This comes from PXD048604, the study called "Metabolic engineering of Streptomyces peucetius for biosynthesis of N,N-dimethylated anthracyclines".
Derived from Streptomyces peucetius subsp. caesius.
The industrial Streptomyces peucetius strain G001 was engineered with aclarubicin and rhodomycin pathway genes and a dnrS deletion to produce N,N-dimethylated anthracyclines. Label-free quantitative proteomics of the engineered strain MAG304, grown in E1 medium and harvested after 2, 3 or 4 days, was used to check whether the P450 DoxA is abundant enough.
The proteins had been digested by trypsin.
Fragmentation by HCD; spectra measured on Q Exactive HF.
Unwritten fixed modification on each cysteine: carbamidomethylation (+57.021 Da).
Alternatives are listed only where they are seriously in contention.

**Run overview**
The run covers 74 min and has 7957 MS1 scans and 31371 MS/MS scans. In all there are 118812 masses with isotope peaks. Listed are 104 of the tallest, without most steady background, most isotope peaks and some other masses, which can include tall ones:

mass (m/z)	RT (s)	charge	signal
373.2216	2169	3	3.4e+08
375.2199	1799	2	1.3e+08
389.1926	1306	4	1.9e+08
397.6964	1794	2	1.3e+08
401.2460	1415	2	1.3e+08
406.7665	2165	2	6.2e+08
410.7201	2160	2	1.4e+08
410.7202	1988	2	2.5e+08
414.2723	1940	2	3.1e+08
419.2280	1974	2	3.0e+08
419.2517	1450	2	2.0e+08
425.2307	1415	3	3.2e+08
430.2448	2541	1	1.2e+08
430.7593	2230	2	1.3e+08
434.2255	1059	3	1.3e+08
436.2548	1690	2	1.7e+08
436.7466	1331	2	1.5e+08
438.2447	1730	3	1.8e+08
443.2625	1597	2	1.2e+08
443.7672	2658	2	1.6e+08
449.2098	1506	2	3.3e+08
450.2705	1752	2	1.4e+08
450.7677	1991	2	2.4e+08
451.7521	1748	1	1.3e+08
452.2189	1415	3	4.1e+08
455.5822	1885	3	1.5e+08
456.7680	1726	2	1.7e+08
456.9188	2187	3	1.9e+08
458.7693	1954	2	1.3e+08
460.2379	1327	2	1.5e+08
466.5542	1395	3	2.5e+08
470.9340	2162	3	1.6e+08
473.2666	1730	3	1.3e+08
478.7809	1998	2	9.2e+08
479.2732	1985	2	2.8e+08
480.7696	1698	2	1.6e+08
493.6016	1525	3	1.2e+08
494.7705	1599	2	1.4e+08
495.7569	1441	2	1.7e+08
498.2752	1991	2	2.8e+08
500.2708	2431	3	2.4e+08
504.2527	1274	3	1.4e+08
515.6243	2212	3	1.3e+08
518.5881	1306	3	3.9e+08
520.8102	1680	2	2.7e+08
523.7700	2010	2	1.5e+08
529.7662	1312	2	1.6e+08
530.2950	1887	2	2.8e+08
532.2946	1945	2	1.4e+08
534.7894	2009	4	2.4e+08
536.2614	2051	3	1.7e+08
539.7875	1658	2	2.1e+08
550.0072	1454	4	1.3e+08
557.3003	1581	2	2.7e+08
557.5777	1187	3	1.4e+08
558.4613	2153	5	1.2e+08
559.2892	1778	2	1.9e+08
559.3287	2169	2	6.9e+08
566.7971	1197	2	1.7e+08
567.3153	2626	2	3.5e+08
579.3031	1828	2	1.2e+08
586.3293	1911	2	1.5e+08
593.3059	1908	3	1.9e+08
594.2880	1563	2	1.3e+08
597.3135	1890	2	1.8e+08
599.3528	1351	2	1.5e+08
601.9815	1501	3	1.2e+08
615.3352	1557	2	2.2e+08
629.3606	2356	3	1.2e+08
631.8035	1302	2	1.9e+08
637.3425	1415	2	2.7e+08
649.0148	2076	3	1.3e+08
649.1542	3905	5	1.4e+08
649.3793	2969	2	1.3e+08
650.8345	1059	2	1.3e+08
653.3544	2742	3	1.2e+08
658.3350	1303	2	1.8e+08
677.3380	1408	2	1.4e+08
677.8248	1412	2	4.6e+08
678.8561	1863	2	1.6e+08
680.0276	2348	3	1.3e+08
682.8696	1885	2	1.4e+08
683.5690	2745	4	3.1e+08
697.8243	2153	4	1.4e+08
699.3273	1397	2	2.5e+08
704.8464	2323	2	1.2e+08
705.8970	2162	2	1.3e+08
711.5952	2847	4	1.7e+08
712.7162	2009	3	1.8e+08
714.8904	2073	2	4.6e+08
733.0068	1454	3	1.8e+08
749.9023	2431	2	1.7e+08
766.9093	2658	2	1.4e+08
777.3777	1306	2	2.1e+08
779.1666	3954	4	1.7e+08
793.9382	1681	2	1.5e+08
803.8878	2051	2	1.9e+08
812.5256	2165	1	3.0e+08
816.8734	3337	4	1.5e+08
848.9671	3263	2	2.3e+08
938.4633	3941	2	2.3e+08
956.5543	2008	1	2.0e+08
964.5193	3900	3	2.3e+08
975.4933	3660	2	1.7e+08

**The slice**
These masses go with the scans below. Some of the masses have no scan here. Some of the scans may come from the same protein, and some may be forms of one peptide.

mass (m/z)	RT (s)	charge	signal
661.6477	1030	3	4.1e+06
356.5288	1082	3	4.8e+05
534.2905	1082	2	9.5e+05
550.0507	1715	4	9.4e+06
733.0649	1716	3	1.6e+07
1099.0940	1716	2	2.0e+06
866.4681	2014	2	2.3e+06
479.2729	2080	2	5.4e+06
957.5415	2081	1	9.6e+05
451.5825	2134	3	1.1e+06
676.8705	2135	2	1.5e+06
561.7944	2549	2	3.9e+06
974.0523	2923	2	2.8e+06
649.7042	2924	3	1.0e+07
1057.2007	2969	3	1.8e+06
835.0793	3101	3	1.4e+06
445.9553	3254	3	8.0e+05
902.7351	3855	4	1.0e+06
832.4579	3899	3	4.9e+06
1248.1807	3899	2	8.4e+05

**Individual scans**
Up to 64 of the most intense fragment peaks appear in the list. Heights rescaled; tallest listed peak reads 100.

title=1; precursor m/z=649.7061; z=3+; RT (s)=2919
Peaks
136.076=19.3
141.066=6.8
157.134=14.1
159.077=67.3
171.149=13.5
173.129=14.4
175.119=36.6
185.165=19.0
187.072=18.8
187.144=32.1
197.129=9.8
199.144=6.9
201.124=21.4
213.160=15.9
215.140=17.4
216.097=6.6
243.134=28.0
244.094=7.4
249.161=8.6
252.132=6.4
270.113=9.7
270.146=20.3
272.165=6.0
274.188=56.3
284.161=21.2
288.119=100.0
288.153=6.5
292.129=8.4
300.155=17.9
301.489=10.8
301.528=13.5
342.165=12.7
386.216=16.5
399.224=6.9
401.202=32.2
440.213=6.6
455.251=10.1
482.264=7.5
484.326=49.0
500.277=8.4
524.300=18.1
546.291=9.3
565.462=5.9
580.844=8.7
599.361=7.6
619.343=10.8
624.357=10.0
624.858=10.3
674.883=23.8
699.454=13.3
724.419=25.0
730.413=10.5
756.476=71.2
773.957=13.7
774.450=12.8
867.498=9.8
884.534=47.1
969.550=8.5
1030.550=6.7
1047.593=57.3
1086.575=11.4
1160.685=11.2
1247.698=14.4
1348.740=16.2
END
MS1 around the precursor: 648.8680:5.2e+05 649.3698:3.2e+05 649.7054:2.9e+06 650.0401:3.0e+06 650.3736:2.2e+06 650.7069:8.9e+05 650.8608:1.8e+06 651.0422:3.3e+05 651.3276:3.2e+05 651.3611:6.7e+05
Annotated peaks: 175.119 y1, 274.188 y2, 484.326 y4, 699.454 y6, 756.476 y7, 884.534 y8, 1047.593 y9, 524.300 y9++, 1160.685 y10, 580.844 y10++, 1247.698 y11, 624.357 y11++, 674.883 y12++, 724.419 y13++, 773.957 y14++, 159.077 b2, 288.119 b3, 401.202 b4, 500.277 b5, 867.498 y8-NH3, 141.066 b2-H2O, 270.113 b3-H2O, 482.264 b5-H2O, 171.149 VV-CO internal, 173.129 VT-CO internal, 185.165 LV-CO internal, 187.072 GE internal, 199.144 VV internal, 201.124 VT internal, 213.160 LV internal, 215.140 EL-CO internal, 243.134 EL internal, 292.129 YQ internal, 300.155 GEL internal, 399.224 GELV internal, 136.076 immonium Y, 624.858 y11++ 13C
Best candidate: TGELVVTSLYQGSKPLVR [0.99]

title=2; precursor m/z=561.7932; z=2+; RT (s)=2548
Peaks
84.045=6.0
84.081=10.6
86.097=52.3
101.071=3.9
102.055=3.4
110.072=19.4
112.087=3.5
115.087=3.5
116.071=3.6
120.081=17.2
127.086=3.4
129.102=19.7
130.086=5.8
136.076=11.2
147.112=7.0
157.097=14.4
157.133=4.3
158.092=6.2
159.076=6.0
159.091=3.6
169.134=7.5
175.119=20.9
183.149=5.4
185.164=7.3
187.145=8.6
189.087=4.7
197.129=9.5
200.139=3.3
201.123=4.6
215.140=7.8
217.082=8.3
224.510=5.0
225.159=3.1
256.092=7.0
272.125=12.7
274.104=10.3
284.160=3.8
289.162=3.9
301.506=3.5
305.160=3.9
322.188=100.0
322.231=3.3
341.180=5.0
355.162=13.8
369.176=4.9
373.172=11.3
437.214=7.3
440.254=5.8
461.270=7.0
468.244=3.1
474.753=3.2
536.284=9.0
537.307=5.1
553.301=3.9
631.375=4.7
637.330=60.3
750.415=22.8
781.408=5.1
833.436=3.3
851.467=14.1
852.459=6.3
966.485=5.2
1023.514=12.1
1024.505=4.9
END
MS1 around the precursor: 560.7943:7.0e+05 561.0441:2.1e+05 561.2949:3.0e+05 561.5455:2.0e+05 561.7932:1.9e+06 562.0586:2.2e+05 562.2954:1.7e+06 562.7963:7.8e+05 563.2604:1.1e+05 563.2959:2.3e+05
Annotated peaks: 175.119 y1, 322.188 y2, 437.214 y3, 536.284 y4, 637.330 y5, 750.415 y6, 851.467 y7, 966.485 y8, 1023.514 y9, 157.097 b2, 272.125 b3, 373.172 b4, 158.092 y1-NH3, 305.160 y2-NH3, 355.162 b4-H2O, 468.244 b5-H2O, 129.102 a2, 187.145 TI-CO internal, 189.087 DT-CO internal, 197.129 TI-H2O internal, 201.123 TV internal, 215.140 TI internal, 217.082 DT internal, 256.092 GDT-H2O internal, 274.104 GDT internal, 86.097 immonium L/I, 112.087 immonium R-NH3, 120.081 immonium F
Best candidate: VGDTITVDFR [0.99]

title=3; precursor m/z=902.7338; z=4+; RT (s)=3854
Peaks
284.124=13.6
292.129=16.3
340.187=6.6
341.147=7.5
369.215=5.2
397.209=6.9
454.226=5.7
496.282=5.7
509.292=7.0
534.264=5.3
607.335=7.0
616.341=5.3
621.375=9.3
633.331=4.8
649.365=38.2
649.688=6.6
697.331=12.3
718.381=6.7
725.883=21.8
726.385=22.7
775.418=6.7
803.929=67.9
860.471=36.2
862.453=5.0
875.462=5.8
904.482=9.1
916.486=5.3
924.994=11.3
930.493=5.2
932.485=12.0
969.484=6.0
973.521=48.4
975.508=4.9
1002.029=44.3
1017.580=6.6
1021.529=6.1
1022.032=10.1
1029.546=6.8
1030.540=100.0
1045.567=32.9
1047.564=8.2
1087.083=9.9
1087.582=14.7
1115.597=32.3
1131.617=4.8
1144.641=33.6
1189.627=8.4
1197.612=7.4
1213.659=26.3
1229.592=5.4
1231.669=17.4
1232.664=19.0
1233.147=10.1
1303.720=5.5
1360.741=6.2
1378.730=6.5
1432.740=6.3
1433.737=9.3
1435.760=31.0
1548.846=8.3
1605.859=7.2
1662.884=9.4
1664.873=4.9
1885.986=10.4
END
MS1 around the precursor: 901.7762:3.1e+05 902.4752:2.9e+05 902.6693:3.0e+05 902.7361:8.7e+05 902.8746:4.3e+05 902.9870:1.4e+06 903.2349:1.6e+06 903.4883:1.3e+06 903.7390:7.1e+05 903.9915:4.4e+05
Annotated peaks: 697.331 y5, 1197.612 y9, 725.883 y11++, 775.418 y12++, 803.929 y13++, 860.471 y14++, 924.994 y15++, 973.521 y16++, 1002.029 y17++, 1030.540 y18++, 1087.083 y19++, 1115.597 y20++, 649.365 b6, 875.462 b8, 932.485 b9, 1045.567 b10, 1144.641 b11, 1231.669 b12, 616.341 b12++, 1378.730 b13, 1435.760 b14, 718.381 b14++, 1548.846 b15, 1605.859 b16, 1662.884 b17, 292.129 y4-NH3++, 1432.740 y11-H2O, 1433.737 y11-NH3, 916.486 y15-NH3++, 1021.529 y18-H2O++, 1022.032 y18-NH3++, 1213.659 b12-H2O, 607.335 b12-H2O++, 1360.741 b13-H2O, 621.375 a6, 1017.580 a10, 284.124 PEG internal, 340.187 PEI internal, 341.147 GGPE internal, 397.209 PEGL internal, 726.385 y11++ 13C, 1087.582 y19++ 13C, 1232.664 b12 13C
Best candidate: LAVDLHPEGLVSFGLGGPEIGVPRPQFKPYFDR [0.99]

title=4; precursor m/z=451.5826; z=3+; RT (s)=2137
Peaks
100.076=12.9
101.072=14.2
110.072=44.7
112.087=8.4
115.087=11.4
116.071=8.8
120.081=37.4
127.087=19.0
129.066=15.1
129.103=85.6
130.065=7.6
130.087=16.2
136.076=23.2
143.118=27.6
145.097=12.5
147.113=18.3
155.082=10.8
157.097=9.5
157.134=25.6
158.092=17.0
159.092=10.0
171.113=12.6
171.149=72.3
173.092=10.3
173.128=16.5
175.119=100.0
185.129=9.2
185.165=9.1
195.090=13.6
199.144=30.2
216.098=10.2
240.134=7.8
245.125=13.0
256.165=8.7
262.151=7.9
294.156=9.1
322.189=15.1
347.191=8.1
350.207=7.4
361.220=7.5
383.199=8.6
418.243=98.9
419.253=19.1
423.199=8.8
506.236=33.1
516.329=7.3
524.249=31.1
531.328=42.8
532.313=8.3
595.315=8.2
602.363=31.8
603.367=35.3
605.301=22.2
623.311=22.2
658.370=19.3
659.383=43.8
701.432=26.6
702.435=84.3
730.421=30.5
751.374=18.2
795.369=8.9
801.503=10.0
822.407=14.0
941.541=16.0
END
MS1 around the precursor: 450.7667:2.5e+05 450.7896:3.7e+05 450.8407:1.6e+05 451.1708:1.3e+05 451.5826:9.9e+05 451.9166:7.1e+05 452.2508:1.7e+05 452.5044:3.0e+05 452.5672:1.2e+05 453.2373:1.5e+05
Annotated peaks: 175.119 y1, 262.151 y2, 361.220 y3, 418.243 y4, 531.328 y5, 602.363 y6, 659.383 y7, 730.421 y8, 195.090 b2, 294.156 b3, 423.199 b4, 524.249 b5, 623.311 b6, 751.374 b8, 822.407 b9, 158.092 y1-NH3, 245.125 y2-NH3, 506.236 b5-H2O, 605.301 b6-H2O, 101.072 AG-CO internal, 129.066 AG internal, 129.103 GV-CO internal, 143.118 VA-CO internal, 157.097 GV internal, 157.134 AL-CO internal, 171.113 VA internal, 185.129 AL internal, 110.072 immonium H, 112.087 immonium R-NH3
Best candidate: HGVETVAGALGVSR [0.99]
From: Helix-turn-helix domain-containing protein (OGH68_30095, A0ABY6IHI0)

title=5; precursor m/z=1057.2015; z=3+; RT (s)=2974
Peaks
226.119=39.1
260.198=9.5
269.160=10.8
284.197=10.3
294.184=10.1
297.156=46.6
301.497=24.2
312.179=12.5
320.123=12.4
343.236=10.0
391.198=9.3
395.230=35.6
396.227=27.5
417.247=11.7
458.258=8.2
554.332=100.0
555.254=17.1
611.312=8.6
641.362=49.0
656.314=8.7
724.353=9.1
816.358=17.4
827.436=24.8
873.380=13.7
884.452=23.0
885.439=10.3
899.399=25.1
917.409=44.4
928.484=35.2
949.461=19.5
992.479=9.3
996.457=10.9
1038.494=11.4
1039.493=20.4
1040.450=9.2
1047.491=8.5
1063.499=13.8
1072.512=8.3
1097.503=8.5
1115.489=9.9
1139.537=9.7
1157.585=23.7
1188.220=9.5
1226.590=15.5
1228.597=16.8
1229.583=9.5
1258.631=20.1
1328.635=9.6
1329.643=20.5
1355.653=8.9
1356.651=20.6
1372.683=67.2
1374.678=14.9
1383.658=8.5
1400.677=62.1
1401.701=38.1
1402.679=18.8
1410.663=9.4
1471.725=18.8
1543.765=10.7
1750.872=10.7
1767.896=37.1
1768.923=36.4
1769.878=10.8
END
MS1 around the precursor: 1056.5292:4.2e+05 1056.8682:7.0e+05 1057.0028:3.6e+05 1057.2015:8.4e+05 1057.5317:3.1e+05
Annotated peaks: nothing assigned
Best candidate: unassigned

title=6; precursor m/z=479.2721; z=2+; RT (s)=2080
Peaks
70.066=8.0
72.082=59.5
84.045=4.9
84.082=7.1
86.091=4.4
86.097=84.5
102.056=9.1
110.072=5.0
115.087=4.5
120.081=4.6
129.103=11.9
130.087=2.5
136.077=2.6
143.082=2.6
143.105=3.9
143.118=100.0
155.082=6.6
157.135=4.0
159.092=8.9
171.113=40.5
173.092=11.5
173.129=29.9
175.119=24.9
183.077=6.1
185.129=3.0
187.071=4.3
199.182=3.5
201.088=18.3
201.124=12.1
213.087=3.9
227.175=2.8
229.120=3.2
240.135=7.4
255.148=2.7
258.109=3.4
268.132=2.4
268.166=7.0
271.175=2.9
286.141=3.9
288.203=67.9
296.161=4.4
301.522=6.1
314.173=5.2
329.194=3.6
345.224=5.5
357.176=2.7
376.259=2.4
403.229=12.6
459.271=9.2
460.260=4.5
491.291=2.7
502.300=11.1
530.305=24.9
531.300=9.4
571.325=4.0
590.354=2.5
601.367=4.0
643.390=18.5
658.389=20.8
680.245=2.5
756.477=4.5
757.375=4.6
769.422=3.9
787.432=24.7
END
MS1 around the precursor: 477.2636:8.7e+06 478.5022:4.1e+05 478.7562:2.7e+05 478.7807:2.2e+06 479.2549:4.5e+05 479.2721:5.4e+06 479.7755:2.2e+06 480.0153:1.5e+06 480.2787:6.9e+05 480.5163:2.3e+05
Annotated peaks: 175.119 y1, 288.203 y2, 403.229 y3, 502.300 y4, 601.367 y5, 658.389 y6, 787.432 y7, 171.113 b2, 357.176 b4, 271.175 y2-NH3, 769.422 y7-H2O, 143.118 a2, 187.071 EG internal, 201.124 VE-CO internal, 229.120 VE internal, 286.141 VEG internal, 72.082 immonium V, 84.045 immonium E-H2O, 86.097 immonium L/I, 102.056 immonium E
Best candidate: AVEGVVDIR [0.99]
Probable co-eluting peptide: EAILANAVR (2+), giving 201.088 b2, 314.173 b3, 345.224 y3, 459.271 y4, 530.305 y5, 643.390 y6, 756.477 y7

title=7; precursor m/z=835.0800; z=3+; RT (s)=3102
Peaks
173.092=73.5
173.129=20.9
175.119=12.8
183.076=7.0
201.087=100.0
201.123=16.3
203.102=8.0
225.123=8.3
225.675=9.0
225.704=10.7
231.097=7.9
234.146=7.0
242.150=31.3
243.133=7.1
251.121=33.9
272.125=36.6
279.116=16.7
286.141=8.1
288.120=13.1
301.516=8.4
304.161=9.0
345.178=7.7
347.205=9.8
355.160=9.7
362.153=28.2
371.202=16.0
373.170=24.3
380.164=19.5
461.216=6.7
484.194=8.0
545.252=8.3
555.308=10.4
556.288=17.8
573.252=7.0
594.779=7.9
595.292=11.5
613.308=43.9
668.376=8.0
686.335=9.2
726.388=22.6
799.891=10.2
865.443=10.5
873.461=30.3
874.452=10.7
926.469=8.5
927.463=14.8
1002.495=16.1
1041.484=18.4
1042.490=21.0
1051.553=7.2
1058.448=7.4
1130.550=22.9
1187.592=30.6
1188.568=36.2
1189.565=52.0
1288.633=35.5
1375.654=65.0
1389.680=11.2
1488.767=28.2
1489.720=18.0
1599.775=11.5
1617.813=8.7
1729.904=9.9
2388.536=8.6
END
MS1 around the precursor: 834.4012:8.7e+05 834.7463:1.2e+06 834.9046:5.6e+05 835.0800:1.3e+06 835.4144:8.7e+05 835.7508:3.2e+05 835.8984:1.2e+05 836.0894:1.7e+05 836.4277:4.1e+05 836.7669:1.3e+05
Annotated peaks: nothing assigned
Best candidate: unidentified

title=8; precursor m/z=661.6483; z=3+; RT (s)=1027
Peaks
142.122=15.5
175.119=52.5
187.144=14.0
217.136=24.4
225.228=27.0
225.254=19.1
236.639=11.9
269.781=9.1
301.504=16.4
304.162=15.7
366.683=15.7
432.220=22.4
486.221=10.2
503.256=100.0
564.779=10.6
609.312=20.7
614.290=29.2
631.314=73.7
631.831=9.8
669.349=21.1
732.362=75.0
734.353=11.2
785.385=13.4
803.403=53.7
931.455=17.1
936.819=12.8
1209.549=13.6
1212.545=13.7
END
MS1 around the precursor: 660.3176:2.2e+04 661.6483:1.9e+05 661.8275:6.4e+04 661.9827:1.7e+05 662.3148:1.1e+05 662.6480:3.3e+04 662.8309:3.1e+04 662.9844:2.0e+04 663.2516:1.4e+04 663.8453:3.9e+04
Annotated peaks: 175.119 y1, 304.162 y2, 785.385 b6, 486.221 b8++
Best candidate: ERLEEQADHARSGAEQ[Deamidated]R [0.45]; alternatively ERLEEQ[Deamidated]ADHARSGAEQR [0.05]

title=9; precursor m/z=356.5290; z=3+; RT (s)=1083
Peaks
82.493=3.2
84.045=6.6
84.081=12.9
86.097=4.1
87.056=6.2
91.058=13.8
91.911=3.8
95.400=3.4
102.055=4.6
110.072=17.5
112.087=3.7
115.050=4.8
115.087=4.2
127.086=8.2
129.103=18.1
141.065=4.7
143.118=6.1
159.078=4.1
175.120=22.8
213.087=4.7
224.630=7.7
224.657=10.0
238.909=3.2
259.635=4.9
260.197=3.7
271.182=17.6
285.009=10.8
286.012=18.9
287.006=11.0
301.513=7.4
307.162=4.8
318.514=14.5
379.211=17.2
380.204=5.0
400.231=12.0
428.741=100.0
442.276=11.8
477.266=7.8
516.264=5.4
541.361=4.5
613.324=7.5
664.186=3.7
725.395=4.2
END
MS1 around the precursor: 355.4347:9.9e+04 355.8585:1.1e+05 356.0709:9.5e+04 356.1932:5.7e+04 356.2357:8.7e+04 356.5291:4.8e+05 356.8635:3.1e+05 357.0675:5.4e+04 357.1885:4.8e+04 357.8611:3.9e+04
Annotated peaks: 175.120 y1, 442.276 y4, 400.231 y8++, 428.741 y9++, 477.266 y10++, 318.514 y10+++, 115.050 b2, 87.056 a2, 86.097 immonium L/I, 112.087 immonium R-NH3
Best candidate: GGPGGSGRPGLR [0.90]

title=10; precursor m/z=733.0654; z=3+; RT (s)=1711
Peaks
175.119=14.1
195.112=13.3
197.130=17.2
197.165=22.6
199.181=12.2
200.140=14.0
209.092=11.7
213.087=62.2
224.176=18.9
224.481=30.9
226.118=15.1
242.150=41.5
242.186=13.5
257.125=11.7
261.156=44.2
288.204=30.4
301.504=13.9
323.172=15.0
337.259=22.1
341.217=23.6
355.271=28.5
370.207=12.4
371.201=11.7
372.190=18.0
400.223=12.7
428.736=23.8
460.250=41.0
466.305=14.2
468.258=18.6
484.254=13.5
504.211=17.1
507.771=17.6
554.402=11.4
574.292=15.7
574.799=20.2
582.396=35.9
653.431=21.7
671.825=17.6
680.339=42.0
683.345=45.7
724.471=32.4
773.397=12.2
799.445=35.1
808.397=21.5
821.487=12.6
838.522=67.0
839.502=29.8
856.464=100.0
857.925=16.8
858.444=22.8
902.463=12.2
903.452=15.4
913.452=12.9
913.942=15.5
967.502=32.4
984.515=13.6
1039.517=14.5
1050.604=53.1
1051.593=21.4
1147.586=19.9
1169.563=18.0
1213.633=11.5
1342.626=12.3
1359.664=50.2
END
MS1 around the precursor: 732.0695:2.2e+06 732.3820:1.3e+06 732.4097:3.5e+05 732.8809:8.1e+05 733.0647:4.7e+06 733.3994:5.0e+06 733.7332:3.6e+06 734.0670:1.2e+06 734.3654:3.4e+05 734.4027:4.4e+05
Annotated peaks: 261.156 y2, 195.112 y3++, 460.250 y4, 799.445 y7, 400.223 y7++, 856.464 y8, 428.736 y8++, 984.515 y9, 1147.586 y10, 574.292 y10++, 1359.664 y12, 680.339 y12++, 808.397 y15++, 857.925 y16++, 242.186 b2, 355.271 b3, 582.396 b5, 653.431 b6, 724.471 b7, 838.522 b8, 1050.604 b10, 1213.633 b11, 371.201 y3-H2O, 372.190 y3-NH3, 967.502 y9-NH3, 484.254 y9-NH3++, 1342.626 y12-NH3, 671.825 y12-NH3++, 913.452 y17-NH3++, 224.176 b2-H2O, 337.259 b3-H2O, 466.305 b4-NH3, 821.487 b8-NH3, 554.402 a5, 200.140 KA internal, 213.087 PD internal, 242.150 IQ internal, 257.125 AAN internal, 341.217 IQV internal, 370.207 QVAA internal, 504.211 PDYQ internal, 574.799 y10++ 13C
Best candidate: KLIQVAANPDYQGPNKAQNK [0.99]

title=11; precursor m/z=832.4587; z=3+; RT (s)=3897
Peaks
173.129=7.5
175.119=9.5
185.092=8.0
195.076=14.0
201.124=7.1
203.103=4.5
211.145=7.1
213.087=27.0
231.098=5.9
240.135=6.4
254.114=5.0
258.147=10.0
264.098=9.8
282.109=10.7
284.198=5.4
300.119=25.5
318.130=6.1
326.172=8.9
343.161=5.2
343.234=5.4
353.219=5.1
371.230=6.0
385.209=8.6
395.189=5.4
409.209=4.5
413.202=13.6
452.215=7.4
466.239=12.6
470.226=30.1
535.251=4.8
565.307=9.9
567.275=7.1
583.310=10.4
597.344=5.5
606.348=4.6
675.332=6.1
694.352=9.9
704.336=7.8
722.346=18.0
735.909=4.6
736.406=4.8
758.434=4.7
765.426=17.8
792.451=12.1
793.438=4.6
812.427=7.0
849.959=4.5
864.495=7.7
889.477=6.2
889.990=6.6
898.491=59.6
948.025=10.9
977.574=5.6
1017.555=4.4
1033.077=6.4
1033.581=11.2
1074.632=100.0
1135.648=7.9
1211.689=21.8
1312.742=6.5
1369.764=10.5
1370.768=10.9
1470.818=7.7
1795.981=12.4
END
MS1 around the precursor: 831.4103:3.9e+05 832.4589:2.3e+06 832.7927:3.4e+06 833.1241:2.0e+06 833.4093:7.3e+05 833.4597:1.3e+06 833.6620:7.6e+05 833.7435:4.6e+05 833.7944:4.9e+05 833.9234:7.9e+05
Annotated peaks: 175.119 y1, 466.239 y4, 565.307 y5, 765.426 y7, 864.495 y8, 977.574 y9, 1074.632 y10, 1211.689 y11, 606.348 y11++, 1312.742 y12, 1369.764 y13, 1470.818 y14, 735.909 y14++, 792.451 y15++, 849.959 y16++, 1795.981 y17, 898.491 y17++, 948.025 y18++, 1033.077 y20++, 231.098 b2, 318.130 b3, 597.344 y11-H2O++, 889.477 y17-H2O++, 213.087 b2-H2O, 300.119 b3-H2O, 413.202 b4-H2O, 470.226 b5-H2O, 583.310 b6-H2O, 203.103 a2, 173.129 SL-CO internal, 201.124 SL internal, 211.145 PL internal, 240.135 SLG-H2O internal, 258.147 SLG internal, 284.198 LGL internal, 326.172 PDL internal, 371.230 SLGL internal, 736.406 y14++ 13C, 1033.581 y20++ 13C, 1370.768 y13 13C
Best candidate: ETSLGLVPDLTGTHPLVSLVGYAR [0.99]

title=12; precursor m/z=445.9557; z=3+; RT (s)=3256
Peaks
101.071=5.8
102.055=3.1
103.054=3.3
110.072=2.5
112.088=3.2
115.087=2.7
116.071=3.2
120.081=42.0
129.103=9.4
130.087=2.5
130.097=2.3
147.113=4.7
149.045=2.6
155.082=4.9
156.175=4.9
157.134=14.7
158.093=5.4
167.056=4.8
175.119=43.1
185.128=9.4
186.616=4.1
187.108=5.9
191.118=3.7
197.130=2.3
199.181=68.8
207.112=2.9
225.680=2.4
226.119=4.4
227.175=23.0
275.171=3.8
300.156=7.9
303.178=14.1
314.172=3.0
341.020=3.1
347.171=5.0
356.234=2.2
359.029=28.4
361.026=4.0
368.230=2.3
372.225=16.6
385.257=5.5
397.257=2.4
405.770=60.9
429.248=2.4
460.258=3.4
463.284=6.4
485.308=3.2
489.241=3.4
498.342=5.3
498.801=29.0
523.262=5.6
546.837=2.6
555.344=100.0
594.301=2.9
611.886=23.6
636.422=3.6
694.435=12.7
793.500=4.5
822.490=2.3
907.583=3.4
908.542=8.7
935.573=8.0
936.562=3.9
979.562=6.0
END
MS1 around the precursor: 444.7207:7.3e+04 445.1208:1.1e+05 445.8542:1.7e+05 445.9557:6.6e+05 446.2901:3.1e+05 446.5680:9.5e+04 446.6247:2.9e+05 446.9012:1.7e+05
Annotated peaks: 175.119 y1, 385.257 y3, 498.342 y4, 356.234 y6++, 405.770 y7++, 463.284 y8++, 498.801 y9++, 555.344 y10++, 611.886 y11++, 227.175 b2, 158.093 y1-NH3, 368.230 y3-NH3, 694.435 y6-NH3, 793.500 y7-NH3, 397.257 y7-NH3++, 979.562 y9-NH3, 199.181 a2, 157.134 LA-CO internal, 185.128 LA internal, 300.156 LAD internal, 112.088 immonium R-NH3
Best candidate: LLLADVGRLPLR [0.99]

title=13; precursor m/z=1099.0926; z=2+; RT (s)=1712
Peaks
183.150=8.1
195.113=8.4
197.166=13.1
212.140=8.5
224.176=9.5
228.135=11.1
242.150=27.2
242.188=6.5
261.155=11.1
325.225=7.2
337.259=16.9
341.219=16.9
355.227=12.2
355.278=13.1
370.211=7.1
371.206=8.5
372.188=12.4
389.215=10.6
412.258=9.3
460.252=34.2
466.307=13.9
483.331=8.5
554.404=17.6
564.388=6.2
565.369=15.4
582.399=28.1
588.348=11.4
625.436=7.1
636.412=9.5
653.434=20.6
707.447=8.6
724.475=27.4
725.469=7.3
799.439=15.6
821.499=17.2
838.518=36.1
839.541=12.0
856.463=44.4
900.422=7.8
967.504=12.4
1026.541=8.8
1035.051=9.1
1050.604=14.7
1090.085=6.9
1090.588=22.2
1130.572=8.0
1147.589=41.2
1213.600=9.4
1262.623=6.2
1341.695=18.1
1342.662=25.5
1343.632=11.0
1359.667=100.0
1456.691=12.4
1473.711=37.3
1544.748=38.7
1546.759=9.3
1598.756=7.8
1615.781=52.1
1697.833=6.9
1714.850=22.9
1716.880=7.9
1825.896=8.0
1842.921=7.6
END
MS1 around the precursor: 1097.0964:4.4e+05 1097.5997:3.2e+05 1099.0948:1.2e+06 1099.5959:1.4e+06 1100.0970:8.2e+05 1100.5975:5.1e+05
Same neutral mass as scan 10, in a different charge state and at about the same time. Recurring here: that scan's b8, b10, y2, y4, y7, y8, y10 and y12.
Annotated peaks: 261.155 y2, 389.215 y3, 460.252 y4, 588.348 y5, 799.439 y7, 856.463 y8, 1147.589 y10, 1262.623 y11, 1359.667 y12, 1473.711 y13, 1544.748 y14, 1615.781 y15, 1714.850 y16, 1842.921 y17, 1035.051 y19++, 242.188 b2, 483.331 b4, 582.399 b5, 653.434 b6, 724.475 b7, 838.518 b8, 1050.604 b10, 371.206 y3-H2O, 372.188 y3-NH3, 967.504 y9-NH3, 1130.572 y10-NH3, 1456.691 y13-NH3, 1598.756 y15-NH3, 1697.833 y16-NH3, 1825.896 y17-NH3, 1026.541 y19-NH3++, 224.176 b2-H2O, 337.259 b3-H2O, 466.307 b4-NH3, 564.388 b5-H2O, 565.369 b5-NH3, 636.412 b6-NH3, 707.447 b7-NH3, 821.499 b8-NH3, 554.404 a5, 625.436 a6, 1090.085 prec-H2O++, 1090.588 prec-NH3++, 228.135 QV internal, 242.150 IQ internal, 341.219 IQV internal, 370.211 QVAA internal, 412.258 IQVA internal
Best candidate: KLIQVAANPDYQGPNKAQNK [0.99]

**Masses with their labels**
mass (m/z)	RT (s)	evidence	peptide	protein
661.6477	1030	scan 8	ERLEEQADHARSGAEQ[Deamidated]R (only a guess)	-
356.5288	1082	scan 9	GGPGGSGRPGLR	-
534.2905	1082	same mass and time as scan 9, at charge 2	GGPGGSGRPGLR	-
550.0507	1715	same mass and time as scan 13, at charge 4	KLIQVAANPDYQGPNKAQNK	-
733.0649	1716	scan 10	KLIQVAANPDYQGPNKAQNK	-
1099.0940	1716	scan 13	KLIQVAANPDYQGPNKAQNK	-
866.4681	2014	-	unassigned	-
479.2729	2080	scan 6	AVEGVVDIR	-
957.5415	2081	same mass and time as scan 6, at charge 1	AVEGVVDIR	-
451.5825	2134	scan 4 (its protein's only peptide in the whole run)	HGVETVAGALGVSR	Helix-turn-helix domain-containing protein (A0ABY6IHI0) (rests on one peptide)
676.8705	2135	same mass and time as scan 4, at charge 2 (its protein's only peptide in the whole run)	HGVETVAGALGVSR	Helix-turn-helix domain-containing protein (A0ABY6IHI0) (rests on one peptide)
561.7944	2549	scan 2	VGDTITVDFR	-
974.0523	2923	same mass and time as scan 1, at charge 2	TGELVVTSLYQGSKPLVR	-
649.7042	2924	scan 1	TGELVVTSLYQGSKPLVR	-
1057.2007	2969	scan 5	unassigned	-
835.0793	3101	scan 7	unassigned	-
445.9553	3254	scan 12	LLLADVGRLPLR	-
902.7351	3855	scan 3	LAVDLHPEGLVSFGLGGPEIGVPRPQFKPYFDR	-
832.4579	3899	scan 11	ETSLGLVPDLTGTHPLVSLVGYAR	-
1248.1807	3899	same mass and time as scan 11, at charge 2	ETSLGLVPDLTGTHPLVSLVGYAR	-